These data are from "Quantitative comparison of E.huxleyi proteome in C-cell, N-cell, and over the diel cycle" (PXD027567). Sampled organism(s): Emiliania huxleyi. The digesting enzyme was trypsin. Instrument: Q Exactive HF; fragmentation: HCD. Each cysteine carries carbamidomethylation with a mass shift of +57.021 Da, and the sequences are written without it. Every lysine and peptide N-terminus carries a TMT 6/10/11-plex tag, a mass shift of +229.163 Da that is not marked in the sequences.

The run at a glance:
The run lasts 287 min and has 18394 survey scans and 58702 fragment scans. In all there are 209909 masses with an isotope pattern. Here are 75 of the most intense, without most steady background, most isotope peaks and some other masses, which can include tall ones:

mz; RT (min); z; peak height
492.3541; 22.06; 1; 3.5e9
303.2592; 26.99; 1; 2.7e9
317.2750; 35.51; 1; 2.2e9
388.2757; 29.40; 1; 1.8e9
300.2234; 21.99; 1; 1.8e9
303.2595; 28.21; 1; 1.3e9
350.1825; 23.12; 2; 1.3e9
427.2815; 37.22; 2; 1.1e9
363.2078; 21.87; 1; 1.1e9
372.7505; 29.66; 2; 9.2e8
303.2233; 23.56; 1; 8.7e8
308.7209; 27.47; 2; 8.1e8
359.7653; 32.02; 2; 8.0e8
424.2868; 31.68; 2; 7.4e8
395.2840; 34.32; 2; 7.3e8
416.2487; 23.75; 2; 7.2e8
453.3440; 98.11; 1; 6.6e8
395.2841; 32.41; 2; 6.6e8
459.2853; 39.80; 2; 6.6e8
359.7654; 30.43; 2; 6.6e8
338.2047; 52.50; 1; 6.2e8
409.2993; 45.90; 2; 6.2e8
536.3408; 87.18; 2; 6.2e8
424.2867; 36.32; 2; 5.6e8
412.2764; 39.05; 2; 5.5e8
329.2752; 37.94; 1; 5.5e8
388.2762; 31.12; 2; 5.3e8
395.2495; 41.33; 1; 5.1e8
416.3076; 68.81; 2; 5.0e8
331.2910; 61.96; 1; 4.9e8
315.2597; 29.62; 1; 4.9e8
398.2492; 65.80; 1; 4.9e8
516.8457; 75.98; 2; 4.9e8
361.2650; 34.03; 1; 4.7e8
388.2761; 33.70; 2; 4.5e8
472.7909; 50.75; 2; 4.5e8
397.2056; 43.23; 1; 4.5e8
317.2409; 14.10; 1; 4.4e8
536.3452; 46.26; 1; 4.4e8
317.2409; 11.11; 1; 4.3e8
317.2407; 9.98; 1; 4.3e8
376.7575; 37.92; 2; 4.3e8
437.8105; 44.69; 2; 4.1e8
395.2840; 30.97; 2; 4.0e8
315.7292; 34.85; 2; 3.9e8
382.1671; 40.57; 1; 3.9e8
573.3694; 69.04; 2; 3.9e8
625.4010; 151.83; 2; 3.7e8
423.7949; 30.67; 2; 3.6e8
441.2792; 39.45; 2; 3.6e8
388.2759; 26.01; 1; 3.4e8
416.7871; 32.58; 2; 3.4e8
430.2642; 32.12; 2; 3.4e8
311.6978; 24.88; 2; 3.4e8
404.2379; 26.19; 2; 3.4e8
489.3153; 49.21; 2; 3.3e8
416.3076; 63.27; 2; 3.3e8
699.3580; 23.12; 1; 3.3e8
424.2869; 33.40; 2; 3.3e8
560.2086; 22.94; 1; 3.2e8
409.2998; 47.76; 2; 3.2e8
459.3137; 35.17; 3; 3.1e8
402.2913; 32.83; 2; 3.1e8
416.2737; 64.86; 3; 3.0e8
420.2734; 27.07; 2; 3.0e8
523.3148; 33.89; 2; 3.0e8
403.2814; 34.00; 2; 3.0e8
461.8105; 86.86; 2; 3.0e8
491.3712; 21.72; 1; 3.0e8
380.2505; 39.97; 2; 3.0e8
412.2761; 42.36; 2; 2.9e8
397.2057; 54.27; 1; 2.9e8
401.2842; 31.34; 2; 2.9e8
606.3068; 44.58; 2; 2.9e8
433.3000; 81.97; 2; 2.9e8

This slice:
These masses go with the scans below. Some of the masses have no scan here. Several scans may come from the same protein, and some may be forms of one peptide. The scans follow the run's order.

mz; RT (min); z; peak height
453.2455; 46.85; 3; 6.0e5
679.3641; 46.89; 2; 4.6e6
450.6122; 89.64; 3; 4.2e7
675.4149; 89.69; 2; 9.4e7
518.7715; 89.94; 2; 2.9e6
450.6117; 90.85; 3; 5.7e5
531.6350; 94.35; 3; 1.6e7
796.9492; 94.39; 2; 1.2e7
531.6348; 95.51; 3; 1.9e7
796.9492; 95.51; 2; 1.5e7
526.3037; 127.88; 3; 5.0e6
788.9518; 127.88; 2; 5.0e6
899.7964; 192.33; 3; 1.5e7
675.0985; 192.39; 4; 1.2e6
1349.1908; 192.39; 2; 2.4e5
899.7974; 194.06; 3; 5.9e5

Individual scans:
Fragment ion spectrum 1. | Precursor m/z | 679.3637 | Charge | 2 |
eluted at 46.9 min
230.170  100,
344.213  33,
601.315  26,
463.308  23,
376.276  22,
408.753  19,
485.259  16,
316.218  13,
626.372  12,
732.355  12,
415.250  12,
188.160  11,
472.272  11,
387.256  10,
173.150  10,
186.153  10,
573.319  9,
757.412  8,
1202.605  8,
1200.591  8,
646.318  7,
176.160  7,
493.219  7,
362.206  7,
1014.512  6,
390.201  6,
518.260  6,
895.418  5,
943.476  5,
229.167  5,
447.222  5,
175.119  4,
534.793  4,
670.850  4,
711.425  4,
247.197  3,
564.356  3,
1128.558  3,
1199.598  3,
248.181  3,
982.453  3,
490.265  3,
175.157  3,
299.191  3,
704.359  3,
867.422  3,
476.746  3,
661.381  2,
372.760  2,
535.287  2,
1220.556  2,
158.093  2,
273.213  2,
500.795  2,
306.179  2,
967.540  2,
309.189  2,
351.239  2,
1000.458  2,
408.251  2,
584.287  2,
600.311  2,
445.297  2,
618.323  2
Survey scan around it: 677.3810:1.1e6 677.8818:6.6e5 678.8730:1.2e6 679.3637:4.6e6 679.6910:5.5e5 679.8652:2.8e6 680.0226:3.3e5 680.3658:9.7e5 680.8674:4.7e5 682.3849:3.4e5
Annotated peaks: 376.28: y1 +K | 463.31: y2 +S | 626.37: y3 +Y | 757.41: y4 +M | 943.48: y6 +GE | 1014.51: y7 +A | 344.21: b1 +N | 415.25: b2 +A | 472.27: b3 +G | 601.32: b4 +E | 732.36: b5 +M | 895.42: b6 +Y | 982.45: b7 +S | 445.30: y2-H2O | 584.29: b4-NH3 | 316.22: a1 | 387.26: a2 | 573.32: a4 | 704.36: a5 | 867.42: a6 | 670.85: p-NH3^2 | 230.17: cleaved tag
What it could be:
1. NAGEMYSK 0.99
Source protein: Photosystem II 12 kDa extrinsic protein (EHUX00137_LOCUS38359, A0A6V2VZD9)

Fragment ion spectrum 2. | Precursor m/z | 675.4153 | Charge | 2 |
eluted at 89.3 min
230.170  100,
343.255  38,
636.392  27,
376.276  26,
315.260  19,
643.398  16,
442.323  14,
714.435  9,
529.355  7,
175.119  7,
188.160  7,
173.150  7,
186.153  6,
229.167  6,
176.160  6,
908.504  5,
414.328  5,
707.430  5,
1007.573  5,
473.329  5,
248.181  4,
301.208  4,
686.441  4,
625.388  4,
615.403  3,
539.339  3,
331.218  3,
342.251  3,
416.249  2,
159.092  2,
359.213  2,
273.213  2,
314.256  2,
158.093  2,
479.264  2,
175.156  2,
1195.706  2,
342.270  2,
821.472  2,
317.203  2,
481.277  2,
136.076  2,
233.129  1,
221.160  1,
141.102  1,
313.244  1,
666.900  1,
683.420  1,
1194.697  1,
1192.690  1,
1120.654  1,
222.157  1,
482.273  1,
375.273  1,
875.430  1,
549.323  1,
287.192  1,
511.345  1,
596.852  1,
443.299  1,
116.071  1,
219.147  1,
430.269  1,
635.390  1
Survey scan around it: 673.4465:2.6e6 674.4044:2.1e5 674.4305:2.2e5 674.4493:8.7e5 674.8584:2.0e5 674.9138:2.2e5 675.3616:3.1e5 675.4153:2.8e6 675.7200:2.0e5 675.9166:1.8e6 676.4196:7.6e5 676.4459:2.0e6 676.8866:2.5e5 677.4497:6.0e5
Annotated peaks: 376.28: y1 +K | 539.34: y2 +Y | 636.39: y3 +P | 707.43: y4 +A | 821.47: y5 +N | 908.50: y6 +S | 1007.57: y7 +V | 343.26: b1 +L | 442.32: b2 +V | 529.36: b3 +S | 643.40: b4 +N | 714.44: b5 +A | 511.35: b3-H2O | 625.39: b4-H2O | 315.26: a1 | 414.33: a2 | 615.40: a4 | 686.44: a5 | 666.90: p-NH3^2 | 136.08: Imm-Y | 230.17: cleaved tag
What it could be:
1. LVSNAPYK 0.99
Source protein: Photosystem II 12 kDa extrinsic protein (EHUX00137_LOCUS38359, A0A6V2VZD9)

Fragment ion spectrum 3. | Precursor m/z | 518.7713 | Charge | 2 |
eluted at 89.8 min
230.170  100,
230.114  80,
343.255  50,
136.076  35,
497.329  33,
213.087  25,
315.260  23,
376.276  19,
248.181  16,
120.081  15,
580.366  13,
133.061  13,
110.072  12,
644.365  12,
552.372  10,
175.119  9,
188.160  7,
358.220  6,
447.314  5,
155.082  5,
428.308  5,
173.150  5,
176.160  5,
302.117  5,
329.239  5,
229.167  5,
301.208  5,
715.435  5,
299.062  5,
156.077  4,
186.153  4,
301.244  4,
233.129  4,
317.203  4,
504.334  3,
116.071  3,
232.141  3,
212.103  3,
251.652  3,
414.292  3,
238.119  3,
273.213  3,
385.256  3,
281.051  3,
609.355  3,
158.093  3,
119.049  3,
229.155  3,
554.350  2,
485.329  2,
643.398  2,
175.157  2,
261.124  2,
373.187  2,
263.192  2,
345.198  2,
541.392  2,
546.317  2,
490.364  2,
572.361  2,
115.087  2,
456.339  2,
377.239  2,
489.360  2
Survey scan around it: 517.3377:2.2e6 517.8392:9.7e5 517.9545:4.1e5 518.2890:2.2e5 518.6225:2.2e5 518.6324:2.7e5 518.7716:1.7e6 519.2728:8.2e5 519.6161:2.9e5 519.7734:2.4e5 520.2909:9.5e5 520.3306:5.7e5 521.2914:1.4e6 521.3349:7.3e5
Annotated peaks: 133.06: y1 +N | 230.11: y2 +P | 343.26: b1 +L | 497.33: b3 +PG | 644.37: b4 +M[Oxidation] | 212.10: y2-H2O | 213.09: y2-NH3 | 580.37: b4-CH4SO | 315.26: a1 | 155.08: internal PG | 233.13: internal YP-CO | 261.12: internal YP | 302.12: internal PGM[Oxidation] | 136.08: Imm-Y | 230.17: cleaved tag
What it could be:
1. LPGM[Oxidation]YPN 0.98
Source protein: Photosystem II 12 kDa extrinsic protein (EHUX00137_LOCUS38359, A0A6V2VZD9)

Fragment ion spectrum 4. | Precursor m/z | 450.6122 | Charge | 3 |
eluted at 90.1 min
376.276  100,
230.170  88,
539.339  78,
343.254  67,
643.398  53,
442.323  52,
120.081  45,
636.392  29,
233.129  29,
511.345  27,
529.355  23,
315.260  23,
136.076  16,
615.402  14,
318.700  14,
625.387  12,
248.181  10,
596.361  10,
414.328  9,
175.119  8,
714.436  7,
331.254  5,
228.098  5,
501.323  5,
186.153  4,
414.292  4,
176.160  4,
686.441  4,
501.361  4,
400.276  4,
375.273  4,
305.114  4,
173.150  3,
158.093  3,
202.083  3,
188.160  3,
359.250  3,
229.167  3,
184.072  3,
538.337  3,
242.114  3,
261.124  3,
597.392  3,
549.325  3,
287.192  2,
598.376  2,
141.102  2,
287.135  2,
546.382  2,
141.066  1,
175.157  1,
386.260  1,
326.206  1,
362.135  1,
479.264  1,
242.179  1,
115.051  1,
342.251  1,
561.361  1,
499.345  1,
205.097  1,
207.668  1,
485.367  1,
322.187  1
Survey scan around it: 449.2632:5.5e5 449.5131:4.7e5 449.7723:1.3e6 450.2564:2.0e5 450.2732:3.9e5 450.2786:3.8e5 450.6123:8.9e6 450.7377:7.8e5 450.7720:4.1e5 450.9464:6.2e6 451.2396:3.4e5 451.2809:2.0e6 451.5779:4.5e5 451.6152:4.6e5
Same neutral mass as scan 2, at another charge. The peaks in common include scan 2's b1, b2, b3, b4, b5, y1, y2 and y3.
Annotated peaks: 376.28: y1 +K | 539.34: y2 +Y | 636.39: y3 +P | 318.70: y3^2 | 343.25: b1 +L | 442.32: b2 +V | 529.36: b3 +S | 643.40: b4 +N | 714.44: b5 +A | 359.25: y1-NH3 | 511.35: b3-H2O | 625.39: b4-H2O | 315.26: a1 | 414.33: a2 | 501.36: a3 | 615.40: a4 | 686.44: a5 | 184.07: internal SN-H2O | 202.08: internal SN | 233.13: internal PY-CO | 261.12: internal PY | 136.08: Imm-Y | 230.17: cleaved tag
What it could be:
1. LVSNAPYK 0.99
Source protein: Photosystem II 12 kDa extrinsic protein (EHUX00137_LOCUS38359, A0A6V2VZD9)

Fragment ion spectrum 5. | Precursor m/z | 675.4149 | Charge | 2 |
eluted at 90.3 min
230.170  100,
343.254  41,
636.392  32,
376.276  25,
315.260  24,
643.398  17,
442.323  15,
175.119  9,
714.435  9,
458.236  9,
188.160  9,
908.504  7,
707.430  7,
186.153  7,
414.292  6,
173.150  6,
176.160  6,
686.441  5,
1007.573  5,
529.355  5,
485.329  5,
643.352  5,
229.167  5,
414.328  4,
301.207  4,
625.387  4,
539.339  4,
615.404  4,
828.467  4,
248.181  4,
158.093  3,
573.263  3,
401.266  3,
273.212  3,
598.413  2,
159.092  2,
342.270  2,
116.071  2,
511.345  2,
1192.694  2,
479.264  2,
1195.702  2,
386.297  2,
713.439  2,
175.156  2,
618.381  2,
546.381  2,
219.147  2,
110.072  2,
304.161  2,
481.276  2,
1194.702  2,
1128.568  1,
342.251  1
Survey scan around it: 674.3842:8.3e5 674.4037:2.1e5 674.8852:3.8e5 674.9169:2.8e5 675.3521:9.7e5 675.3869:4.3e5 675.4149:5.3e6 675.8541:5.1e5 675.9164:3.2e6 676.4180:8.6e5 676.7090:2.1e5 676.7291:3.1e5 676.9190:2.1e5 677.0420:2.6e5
The same neutral mass as scan 4, in a different charge state and at about the same time. Recurring here: that scan's b1, b2, b3, b4, b5, y1, y2 and y3.
Annotated peaks: 376.28: y1 +K | 539.34: y2 +Y | 636.39: y3 +P | 707.43: y4 +A | 908.50: y6 +SN | 1007.57: y7 +V | 343.25: b1 +L | 442.32: b2 +V | 529.36: b3 +S | 643.40: b4 +N | 714.44: b5 +A | 618.38: y3-H2O | 511.35: b3-H2O | 625.39: b4-H2O | 315.26: a1 | 414.33: a2 | 615.40: a4 | 686.44: a5 | 230.17: cleaved tag
What it could be:
1. LVSNAPYK 0.99
Source protein: Photosystem II 12 kDa extrinsic protein (EHUX00137_LOCUS38359, A0A6V2VZD9)

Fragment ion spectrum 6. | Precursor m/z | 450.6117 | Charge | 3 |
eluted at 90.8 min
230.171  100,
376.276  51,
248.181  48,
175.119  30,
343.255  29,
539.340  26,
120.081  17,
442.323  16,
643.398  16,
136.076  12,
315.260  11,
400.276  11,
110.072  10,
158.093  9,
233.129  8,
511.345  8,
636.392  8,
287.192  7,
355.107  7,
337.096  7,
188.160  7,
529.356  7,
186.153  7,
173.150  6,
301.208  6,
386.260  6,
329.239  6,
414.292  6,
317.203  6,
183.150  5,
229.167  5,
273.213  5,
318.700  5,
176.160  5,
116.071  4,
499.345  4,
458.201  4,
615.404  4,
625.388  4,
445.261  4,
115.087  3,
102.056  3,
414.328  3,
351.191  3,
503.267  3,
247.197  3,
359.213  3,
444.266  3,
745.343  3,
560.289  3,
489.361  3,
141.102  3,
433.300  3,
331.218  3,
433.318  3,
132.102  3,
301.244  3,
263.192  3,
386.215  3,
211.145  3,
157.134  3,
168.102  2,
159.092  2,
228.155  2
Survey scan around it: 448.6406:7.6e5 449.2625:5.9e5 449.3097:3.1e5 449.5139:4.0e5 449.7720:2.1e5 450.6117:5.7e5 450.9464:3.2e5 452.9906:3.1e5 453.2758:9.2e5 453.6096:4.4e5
The same precursor as scan 4. Shared peaks include that scan's b1, b2, b3, b4, y1, y2, y3 and y3^2.
Annotated peaks: 376.28: y1 +K | 539.34: y2 +Y | 636.39: y3 +P | 318.70: y3^2 | 343.26: b1 +L | 442.32: b2 +V | 529.36: b3 +S | 643.40: b4 +N | 511.35: b3-H2O | 625.39: b4-H2O | 315.26: a1 | 414.33: a2 | 615.40: a4 | 136.08: Imm-Y | 230.17: cleaved tag
What it could be:
1. LVSNAPYK 0.99
Source protein: Photosystem II 12 kDa extrinsic protein (EHUX00137_LOCUS38359, A0A6V2VZD9)

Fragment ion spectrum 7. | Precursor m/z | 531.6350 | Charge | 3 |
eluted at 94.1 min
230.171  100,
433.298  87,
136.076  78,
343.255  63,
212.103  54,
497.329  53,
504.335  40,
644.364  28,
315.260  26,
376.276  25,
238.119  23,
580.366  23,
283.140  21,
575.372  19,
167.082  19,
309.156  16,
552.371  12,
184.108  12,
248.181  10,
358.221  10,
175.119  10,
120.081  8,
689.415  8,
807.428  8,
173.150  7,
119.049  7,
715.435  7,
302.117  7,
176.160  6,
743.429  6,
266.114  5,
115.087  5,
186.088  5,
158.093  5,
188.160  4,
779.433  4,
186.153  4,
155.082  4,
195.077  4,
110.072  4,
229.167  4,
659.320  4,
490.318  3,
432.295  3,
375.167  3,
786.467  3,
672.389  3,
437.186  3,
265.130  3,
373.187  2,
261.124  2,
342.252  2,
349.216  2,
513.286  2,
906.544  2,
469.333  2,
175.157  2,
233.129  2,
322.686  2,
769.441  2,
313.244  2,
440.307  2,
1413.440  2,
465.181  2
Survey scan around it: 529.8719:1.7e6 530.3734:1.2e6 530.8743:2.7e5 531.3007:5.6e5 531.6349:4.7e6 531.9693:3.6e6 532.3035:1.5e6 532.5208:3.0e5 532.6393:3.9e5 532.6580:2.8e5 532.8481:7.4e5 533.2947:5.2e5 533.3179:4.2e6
Against scan 3, this peptide measures about 556.36 Da heavier. The peaks in common include scan 3's b1, b3 and b4. Shifted by that mass: that scan's y1 to 689.42 (y5 here), y2 to 786.47 (y6 here).
Annotated peaks: 376.28: y1 +K | 433.30: y2 +G | 504.34: y3 +A | 575.37: y4 +A | 689.42: y5 +N | 786.47: y6 +P | 343.26: b1 +L | 440.31: b2 +P | 497.33: b3 +G | 644.36: b4 +M[Oxidation] | 807.43: b5 +Y | 672.39: y5-NH3 | 769.44: y6-NH3 | 580.37: b4-CH4SO | 743.43: b5-CH4SO | 315.26: a1 | 469.33: a3 | 779.43: a5 | 155.08: internal PG | 158.09: internal NA-CO | 184.11: internal PN-CO | 186.09: internal NA | 212.10: internal PN | 233.13: internal YP-CO | 261.12: internal YP | 283.14: internal PNA | 302.12: internal PGM[Oxidation] | 375.17: internal YPN | 465.18: internal PGM[Oxidation]Y | 136.08: Imm-Y | 230.17: cleaved tag
What it could be:
1. LPGM[Oxidation]YPNAAGK 0.99
Source protein: Photosystem II 12 kDa extrinsic protein (EHUX00137_LOCUS38359, A0A6V2VZD9)

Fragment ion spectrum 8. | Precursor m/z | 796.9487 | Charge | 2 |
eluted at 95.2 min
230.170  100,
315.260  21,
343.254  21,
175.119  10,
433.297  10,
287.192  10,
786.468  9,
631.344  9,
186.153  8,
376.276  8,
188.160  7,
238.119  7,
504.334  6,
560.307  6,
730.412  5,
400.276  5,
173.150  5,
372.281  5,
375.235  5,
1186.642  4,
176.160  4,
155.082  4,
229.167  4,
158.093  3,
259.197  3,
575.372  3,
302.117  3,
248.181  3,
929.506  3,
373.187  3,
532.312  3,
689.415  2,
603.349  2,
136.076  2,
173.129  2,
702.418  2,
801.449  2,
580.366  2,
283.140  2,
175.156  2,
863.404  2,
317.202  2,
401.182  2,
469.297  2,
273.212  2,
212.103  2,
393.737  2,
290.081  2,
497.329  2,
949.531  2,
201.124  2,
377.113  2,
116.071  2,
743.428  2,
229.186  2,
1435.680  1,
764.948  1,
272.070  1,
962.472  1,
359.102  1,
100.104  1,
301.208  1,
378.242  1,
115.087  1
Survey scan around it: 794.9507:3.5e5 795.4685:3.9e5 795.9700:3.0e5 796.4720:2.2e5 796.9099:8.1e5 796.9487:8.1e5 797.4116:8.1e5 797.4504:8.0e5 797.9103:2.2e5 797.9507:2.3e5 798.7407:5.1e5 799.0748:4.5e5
Same neutral mass as scan 7, at another charge. Recurring here: scan 7's b1, b3, y1, y2, y3, y4, y5 and y6.
Annotated peaks: 376.28: y1 +K | 433.30: y2 +G | 504.33: y3 +A | 575.37: y4 +A | 689.42: y5 +N | 786.47: y6 +P | 393.74: y6^2 | 949.53: y7 +Y | 343.25: b1 +L | 497.33: b3 +PG | 1186.64: y10-CH4SO | 580.37: b4-CH4SO | 743.43: b5-CH4SO | 315.26: a1 | 764.95: p-CH4SO^2 | 283.14: internal PNA | 302.12: internal PGM[Oxidation] | 136.08: Imm-Y | 230.17: cleaved tag
What it could be:
1. LPGM[Oxidation]YPNAAGK 0.98
Source protein: Photosystem II 12 kDa extrinsic protein (EHUX00137_LOCUS38359, A0A6V2VZD9)
Probable co-eluting peptide: GLCAVAQCESLR/2 at m/z 796.91, with 175.12: y1 | 375.24: y3 | 400.28: b2 | 560.31: b3 | 631.34: b4 | 730.41: b5 | 801.45: b6 | 863.40: y7 | 929.51: b7 | 962.47: y8

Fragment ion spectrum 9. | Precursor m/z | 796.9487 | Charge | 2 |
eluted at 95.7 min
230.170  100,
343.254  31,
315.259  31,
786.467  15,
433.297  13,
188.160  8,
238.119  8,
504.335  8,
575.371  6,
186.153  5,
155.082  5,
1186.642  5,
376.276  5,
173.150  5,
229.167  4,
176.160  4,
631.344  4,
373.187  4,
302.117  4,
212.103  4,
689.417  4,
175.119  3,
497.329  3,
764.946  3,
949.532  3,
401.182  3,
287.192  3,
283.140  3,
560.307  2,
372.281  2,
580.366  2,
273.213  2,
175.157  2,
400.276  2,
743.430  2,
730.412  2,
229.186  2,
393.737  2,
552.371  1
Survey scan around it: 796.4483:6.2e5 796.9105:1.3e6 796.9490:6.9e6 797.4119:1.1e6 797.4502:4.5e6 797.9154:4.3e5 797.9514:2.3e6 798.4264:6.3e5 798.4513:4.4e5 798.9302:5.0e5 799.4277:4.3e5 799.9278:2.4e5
Same precursor as scan 8. Recurring here: scan 8's y1, y2, y3, y4, y5, y6, y6^2 and y7.
Annotated peaks: 376.28: y1 +K | 433.30: y2 +G | 504.34: y3 +A | 575.37: y4 +A | 689.42: y5 +N | 786.47: y6 +P | 393.74: y6^2 | 949.53: y7 +Y | 343.25: b1 +L | 497.33: b3 +PG | 1186.64: y10-CH4SO | 580.37: b4-CH4SO | 743.43: b5-CH4SO | 315.26: a1 | 764.95: p-CH4SO^2 | 283.14: internal PNA | 302.12: internal PGM[Oxidation] | 230.17: cleaved tag
What it could be:
1. LPGM[Oxidation]YPNAAGK 0.98
Source protein: Photosystem II 12 kDa extrinsic protein (EHUX00137_LOCUS38359, A0A6V2VZD9)

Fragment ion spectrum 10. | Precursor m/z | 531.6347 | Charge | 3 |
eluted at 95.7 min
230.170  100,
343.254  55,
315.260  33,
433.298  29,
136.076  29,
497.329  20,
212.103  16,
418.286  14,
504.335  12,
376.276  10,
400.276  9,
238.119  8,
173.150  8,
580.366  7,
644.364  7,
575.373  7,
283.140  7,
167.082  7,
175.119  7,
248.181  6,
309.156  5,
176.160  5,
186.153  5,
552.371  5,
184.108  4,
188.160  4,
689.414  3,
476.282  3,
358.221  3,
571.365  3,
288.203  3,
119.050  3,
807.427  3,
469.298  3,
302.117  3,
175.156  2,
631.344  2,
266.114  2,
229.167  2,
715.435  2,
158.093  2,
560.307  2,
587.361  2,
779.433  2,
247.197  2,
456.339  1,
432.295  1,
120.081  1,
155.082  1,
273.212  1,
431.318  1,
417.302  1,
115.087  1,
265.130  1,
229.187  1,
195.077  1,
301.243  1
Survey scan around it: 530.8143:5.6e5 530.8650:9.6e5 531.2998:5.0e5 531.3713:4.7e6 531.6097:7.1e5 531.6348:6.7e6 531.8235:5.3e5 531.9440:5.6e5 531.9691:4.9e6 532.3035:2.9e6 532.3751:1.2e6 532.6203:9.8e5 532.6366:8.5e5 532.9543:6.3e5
The same neutral mass as scan 8, at another charge. Shared peaks include scan 8's b1, b3, y1, y2, y3, y4 and y5.
Annotated peaks: 376.28: y1 +K | 433.30: y2 +G | 504.34: y3 +A | 575.37: y4 +A | 689.41: y5 +N | 343.25: b1 +L | 497.33: b3 +PG | 644.36: b4 +M[Oxidation] | 807.43: b5 +Y | 580.37: b4-CH4SO | 315.26: a1 | 779.43: a5 | 155.08: internal PG | 184.11: internal PN-CO | 212.10: internal PN | 283.14: internal PNA | 302.12: internal PGM[Oxidation] | 136.08: Imm-Y | 230.17: cleaved tag
What it could be:
1. LPGM[Oxidation]YPNAAGK 0.99
Source protein: Photosystem II 12 kDa extrinsic protein (EHUX00137_LOCUS38359, A0A6V2VZD9)

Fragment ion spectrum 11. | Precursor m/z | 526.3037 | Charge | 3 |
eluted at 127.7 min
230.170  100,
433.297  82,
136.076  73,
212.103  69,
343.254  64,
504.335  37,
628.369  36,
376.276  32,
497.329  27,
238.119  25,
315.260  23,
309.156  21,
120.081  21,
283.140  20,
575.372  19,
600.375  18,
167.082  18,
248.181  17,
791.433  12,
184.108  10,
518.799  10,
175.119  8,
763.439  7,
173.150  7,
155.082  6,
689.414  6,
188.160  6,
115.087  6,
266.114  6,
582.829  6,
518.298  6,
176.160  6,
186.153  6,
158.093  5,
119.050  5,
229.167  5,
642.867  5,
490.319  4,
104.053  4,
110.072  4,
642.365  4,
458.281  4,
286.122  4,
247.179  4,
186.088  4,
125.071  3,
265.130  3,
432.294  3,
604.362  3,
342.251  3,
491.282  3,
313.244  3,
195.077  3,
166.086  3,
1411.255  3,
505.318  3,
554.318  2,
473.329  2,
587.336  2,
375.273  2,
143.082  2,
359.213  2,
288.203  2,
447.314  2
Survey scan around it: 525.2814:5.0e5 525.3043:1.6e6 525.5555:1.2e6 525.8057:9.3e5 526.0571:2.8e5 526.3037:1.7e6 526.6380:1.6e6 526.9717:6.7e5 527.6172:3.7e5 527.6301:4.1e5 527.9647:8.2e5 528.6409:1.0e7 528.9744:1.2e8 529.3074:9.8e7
Against scan 10, the neutral mass is about 15.99 Da lighter. Shared peaks include that scan's b1, b3, y1, y2, y3, y4 and y5. Moved by the same mass: that scan's b4 to 628.37, b5 to 791.43.
Annotated peaks: 376.28: y1 +K | 433.30: y2 +G | 504.34: y3 +A | 575.37: y4 +A | 689.41: y5 +N | 343.25: b1 +L | 497.33: b3 +PG | 628.37: b4 +M | 791.43: b5 +Y | 315.26: a1 | 600.38: a4 | 763.44: a5 | 115.09: internal AA-CO | 143.08: internal AA | 155.08: internal PG | 158.09: internal NA-CO | 184.11: internal PN-CO | 186.09: internal NA | 212.10: internal PN | 283.14: internal PNA | 286.12: internal PGM | 104.05: Imm-M | 136.08: Imm-Y | 230.17: cleaved tag
What it could be:
1. LPGMYPNAAGK 0.99
Source protein: Photosystem II 12 kDa extrinsic protein (EHUX00137_LOCUS38359, A0A6V2VZD9)

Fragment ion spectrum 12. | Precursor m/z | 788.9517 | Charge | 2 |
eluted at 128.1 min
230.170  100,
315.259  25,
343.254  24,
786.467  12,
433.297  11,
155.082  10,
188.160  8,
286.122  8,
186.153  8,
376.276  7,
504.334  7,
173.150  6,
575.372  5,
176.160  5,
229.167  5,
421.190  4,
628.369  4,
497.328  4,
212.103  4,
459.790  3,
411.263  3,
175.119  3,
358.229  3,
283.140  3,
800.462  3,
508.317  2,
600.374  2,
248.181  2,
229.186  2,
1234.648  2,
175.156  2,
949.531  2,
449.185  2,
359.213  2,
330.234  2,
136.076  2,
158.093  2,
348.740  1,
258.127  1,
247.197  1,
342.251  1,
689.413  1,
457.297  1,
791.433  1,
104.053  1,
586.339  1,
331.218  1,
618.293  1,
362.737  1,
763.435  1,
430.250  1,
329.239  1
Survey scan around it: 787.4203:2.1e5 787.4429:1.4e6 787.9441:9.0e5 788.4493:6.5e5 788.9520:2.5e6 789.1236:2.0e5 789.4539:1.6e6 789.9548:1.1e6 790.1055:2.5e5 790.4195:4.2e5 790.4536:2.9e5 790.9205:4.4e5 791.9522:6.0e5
Same neutral mass as scan 11, at another charge and at about the same time. Shared peaks include that scan's b3, b4, b5, y1, y2, y3, y4 and y5.
Annotated peaks: 376.28: y1 +K | 433.30: y2 +G | 504.33: y3 +A | 575.37: y4 +A | 689.41: y5 +N | 786.47: y6 +P | 949.53: y7 +Y | 1234.65: y10 +PGM | 343.25: b1 +L | 497.33: b3 +PG | 628.37: b4 +M | 791.43: b5 +Y | 315.26: a1 | 600.37: a4 | 763.44: a5 | 283.14: internal PNA | 286.12: internal PGM | 449.19: internal PGMY | 104.05: Imm-M | 136.08: Imm-Y | 230.17: cleaved tag
What it could be:
1. LPGMYPNAAGK 0.99
Source protein: Photosystem II 12 kDa extrinsic protein (EHUX00137_LOCUS38359, A0A6V2VZD9)

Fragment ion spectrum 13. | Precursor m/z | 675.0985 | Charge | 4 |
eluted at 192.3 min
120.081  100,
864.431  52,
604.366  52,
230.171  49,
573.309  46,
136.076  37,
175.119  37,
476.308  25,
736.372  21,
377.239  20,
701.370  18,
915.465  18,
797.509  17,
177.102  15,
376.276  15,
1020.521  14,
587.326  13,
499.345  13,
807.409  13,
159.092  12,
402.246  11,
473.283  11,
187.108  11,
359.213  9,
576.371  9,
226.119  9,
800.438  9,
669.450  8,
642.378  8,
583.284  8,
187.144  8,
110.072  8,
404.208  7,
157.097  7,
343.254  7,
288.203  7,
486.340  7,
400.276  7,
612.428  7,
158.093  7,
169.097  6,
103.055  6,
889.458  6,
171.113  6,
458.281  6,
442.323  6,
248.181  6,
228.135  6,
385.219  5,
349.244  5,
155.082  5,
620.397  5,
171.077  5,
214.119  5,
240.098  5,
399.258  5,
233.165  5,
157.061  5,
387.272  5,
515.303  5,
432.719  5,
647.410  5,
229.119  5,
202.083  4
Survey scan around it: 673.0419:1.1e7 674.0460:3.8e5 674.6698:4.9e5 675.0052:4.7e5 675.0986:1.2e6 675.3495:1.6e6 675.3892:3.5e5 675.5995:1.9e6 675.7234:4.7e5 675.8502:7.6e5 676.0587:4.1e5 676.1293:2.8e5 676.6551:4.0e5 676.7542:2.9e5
Annotated peaks: 175.12: y1 +R | 288.20: y2 +I | 402.25: y3 +N | 473.28: y4 +A | 587.33: y5 +N | 701.37: y6 +N | 800.44: y7 +V | 915.47: y8 +D | 359.21: b1 +E | 458.28: b2 +V | 573.31: b3 +D | 736.37: b4 +Y | 807.41: b5 +A | 864.43: b6 +G | 1020.52: b8 +VG | 158.09: y1-NH3 | 385.22: y3-NH3 | 157.10: internal GV | 171.11: internal LG | 202.08: internal GGS | 214.12: internal VN | 228.14: internal NI | 229.12: internal ID | 120.08: Imm-F | 136.08: Imm-Y | 230.17: cleaved tag
What it could be:
1. EVDYAGVGFLGGSSTIDVNNANIR 0.99
Source protein: Photosystem II 12 kDa extrinsic protein (EHUX00137_LOCUS38359, A0A6V2VZD9)

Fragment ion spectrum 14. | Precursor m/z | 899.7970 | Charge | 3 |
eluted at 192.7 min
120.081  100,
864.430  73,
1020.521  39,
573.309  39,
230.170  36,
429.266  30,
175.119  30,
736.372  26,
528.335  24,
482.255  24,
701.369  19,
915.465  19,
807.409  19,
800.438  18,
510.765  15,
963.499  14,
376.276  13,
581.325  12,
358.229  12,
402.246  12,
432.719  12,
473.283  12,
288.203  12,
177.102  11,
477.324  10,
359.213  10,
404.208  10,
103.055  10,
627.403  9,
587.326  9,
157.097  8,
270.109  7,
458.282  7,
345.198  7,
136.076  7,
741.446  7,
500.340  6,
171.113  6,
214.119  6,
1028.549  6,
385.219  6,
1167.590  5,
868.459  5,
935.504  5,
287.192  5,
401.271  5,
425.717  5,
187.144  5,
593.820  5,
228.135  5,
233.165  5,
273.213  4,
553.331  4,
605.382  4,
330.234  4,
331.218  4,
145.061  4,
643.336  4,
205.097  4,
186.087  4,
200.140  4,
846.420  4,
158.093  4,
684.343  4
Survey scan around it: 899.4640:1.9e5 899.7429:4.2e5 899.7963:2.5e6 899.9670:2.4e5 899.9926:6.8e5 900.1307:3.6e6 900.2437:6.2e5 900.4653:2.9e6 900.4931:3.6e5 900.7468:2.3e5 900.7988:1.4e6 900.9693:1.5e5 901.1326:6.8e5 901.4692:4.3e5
Same neutral mass as scan 13, at another charge and at about the same time. The peaks in common include scan 13's y1, y2, y3, y4, y5, y6, y7 and y8.
Annotated peaks: 175.12: y1 +R | 288.20: y2 +I | 402.25: y3 +N | 473.28: y4 +A | 587.33: y5 +N | 701.37: y6 +N | 800.44: y7 +V | 915.47: y8 +D | 1028.55: y9 +I | 359.21: b1 +E | 458.28: b2 +V | 573.31: b3 +D | 736.37: b4 +Y | 807.41: b5 +A | 864.43: b6 +G | 963.50: b7 +V | 1020.52: b8 +G | 1167.59: b9 +F | 158.09: y1-NH3 | 385.22: y3-NH3 | 684.34: y6-NH3 | 846.42: b6-H2O | 331.22: a1 | 935.50: a7 | 145.06: internal GS | 157.10: internal GV | 171.11: internal LG | 177.10: internal GF-CO | 186.09: internal NA | 200.14: internal NI-CO | 205.10: internal GF | 214.12: internal VN | 228.14: internal NI | 120.08: Imm-F | 136.08: Imm-Y | 230.17: cleaved tag
What it could be:
1. EVDYAGVGFLGGSSTIDVNNANIR 0.99
Source protein: Photosystem II 12 kDa extrinsic protein (EHUX00137_LOCUS38359, A0A6V2VZD9)

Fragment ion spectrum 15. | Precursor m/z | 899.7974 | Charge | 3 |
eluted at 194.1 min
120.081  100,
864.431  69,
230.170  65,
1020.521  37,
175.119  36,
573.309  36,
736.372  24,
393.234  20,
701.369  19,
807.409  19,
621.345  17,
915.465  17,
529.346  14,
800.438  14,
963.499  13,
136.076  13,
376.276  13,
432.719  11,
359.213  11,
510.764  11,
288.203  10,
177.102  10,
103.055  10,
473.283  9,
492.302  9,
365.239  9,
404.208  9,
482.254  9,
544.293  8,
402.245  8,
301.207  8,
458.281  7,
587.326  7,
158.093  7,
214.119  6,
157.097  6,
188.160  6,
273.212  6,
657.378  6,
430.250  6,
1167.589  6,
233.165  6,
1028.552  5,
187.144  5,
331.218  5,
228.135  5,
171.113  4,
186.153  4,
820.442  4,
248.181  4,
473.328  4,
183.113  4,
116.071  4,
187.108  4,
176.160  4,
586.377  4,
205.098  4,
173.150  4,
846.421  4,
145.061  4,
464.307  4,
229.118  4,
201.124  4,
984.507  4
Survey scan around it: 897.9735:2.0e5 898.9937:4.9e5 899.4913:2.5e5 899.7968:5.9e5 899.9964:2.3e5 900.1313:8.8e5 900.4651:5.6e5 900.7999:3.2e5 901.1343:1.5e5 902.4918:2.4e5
Same precursor as scan 14. Recurring here: that scan's y2, y3, y4, y5, y6, y7, y8 and y9.
Annotated peaks: 175.12: y1 +R | 288.20: y2 +I | 402.25: y3 +N | 473.28: y4 +A | 587.33: y5 +N | 701.37: y6 +N | 800.44: y7 +V | 915.47: y8 +D | 1028.55: y9 +I | 359.21: b1 +E | 458.28: b2 +V | 573.31: b3 +D | 736.37: b4 +Y | 807.41: b5 +A | 864.43: b6 +G | 963.50: b7 +V | 1020.52: b8 +G | 1167.59: b9 +F | 158.09: y1-NH3 | 846.42: b6-H2O | 331.22: a1 | 145.06: internal GS | 157.10: internal GV | 171.11: internal LG | 177.10: internal GF-CO | 201.12: internal ID-CO | 205.10: internal GF | 214.12: internal VN | 228.14: internal NI | 229.12: internal ID | 120.08: Imm-F | 136.08: Imm-Y | 230.17: cleaved tag
What it could be:
1. EVDYAGVGFLGGSSTIDVNNANIR 0.99
Source protein: Photosystem II 12 kDa extrinsic protein (EHUX00137_LOCUS38359, A0A6V2VZD9)

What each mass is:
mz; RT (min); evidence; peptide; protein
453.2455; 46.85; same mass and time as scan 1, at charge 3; NAGEMYSK; Photosystem II 12 kDa extrinsic protein (A0A6V2VZD9)
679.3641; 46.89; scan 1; NAGEMYSK; Photosystem II 12 kDa extrinsic protein (A0A6V2VZD9)
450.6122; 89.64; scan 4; LVSNAPYK; Photosystem II 12 kDa extrinsic protein (A0A6V2VZD9)
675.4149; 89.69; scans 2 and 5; LVSNAPYK; Photosystem II 12 kDa extrinsic protein (A0A6V2VZD9)
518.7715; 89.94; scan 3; LPGM[Oxidation]YPN; Photosystem II 12 kDa extrinsic protein (A0A6V2VZD9)
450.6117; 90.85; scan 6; LVSNAPYK; Photosystem II 12 kDa extrinsic protein (A0A6V2VZD9)
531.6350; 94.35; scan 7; LPGM[Oxidation]YPNAAGK; Photosystem II 12 kDa extrinsic protein (A0A6V2VZD9)
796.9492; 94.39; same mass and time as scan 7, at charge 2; LPGM[Oxidation]YPNAAGK; Photosystem II 12 kDa extrinsic protein (A0A6V2VZD9)
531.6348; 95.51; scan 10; LPGM[Oxidation]YPNAAGK; Photosystem II 12 kDa extrinsic protein (A0A6V2VZD9)
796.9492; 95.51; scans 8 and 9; LPGM[Oxidation]YPNAAGK; Photosystem II 12 kDa extrinsic protein (A0A6V2VZD9)
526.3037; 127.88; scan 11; LPGMYPNAAGK; Photosystem II 12 kDa extrinsic protein (A0A6V2VZD9)
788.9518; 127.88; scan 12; LPGMYPNAAGK; Photosystem II 12 kDa extrinsic protein (A0A6V2VZD9)
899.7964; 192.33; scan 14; EVDYAGVGFLGGSSTIDVNNANIR; Photosystem II 12 kDa extrinsic protein (A0A6V2VZD9)
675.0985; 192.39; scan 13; EVDYAGVGFLGGSSTIDVNNANIR; Photosystem II 12 kDa extrinsic protein (A0A6V2VZD9)
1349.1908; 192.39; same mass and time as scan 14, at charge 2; EVDYAGVGFLGGSSTIDVNNANIR; Photosystem II 12 kDa extrinsic protein (A0A6V2VZD9)
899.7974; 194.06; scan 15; EVDYAGVGFLGGSSTIDVNNANIR; Photosystem II 12 kDa extrinsic protein (A0A6V2VZD9)

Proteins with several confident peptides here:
- Scans 1, 2, 3, 4, 5, 6, 7, 8, 9, 10, 11, 12, 13, 14 and 15: 5 peptides of Photosystem II 12 kDa extrinsic protein (EHUX00137_LOCUS38359, A0A6V2VZD9). These scans cover residues 67-90 and 95-121 of its 159 residues.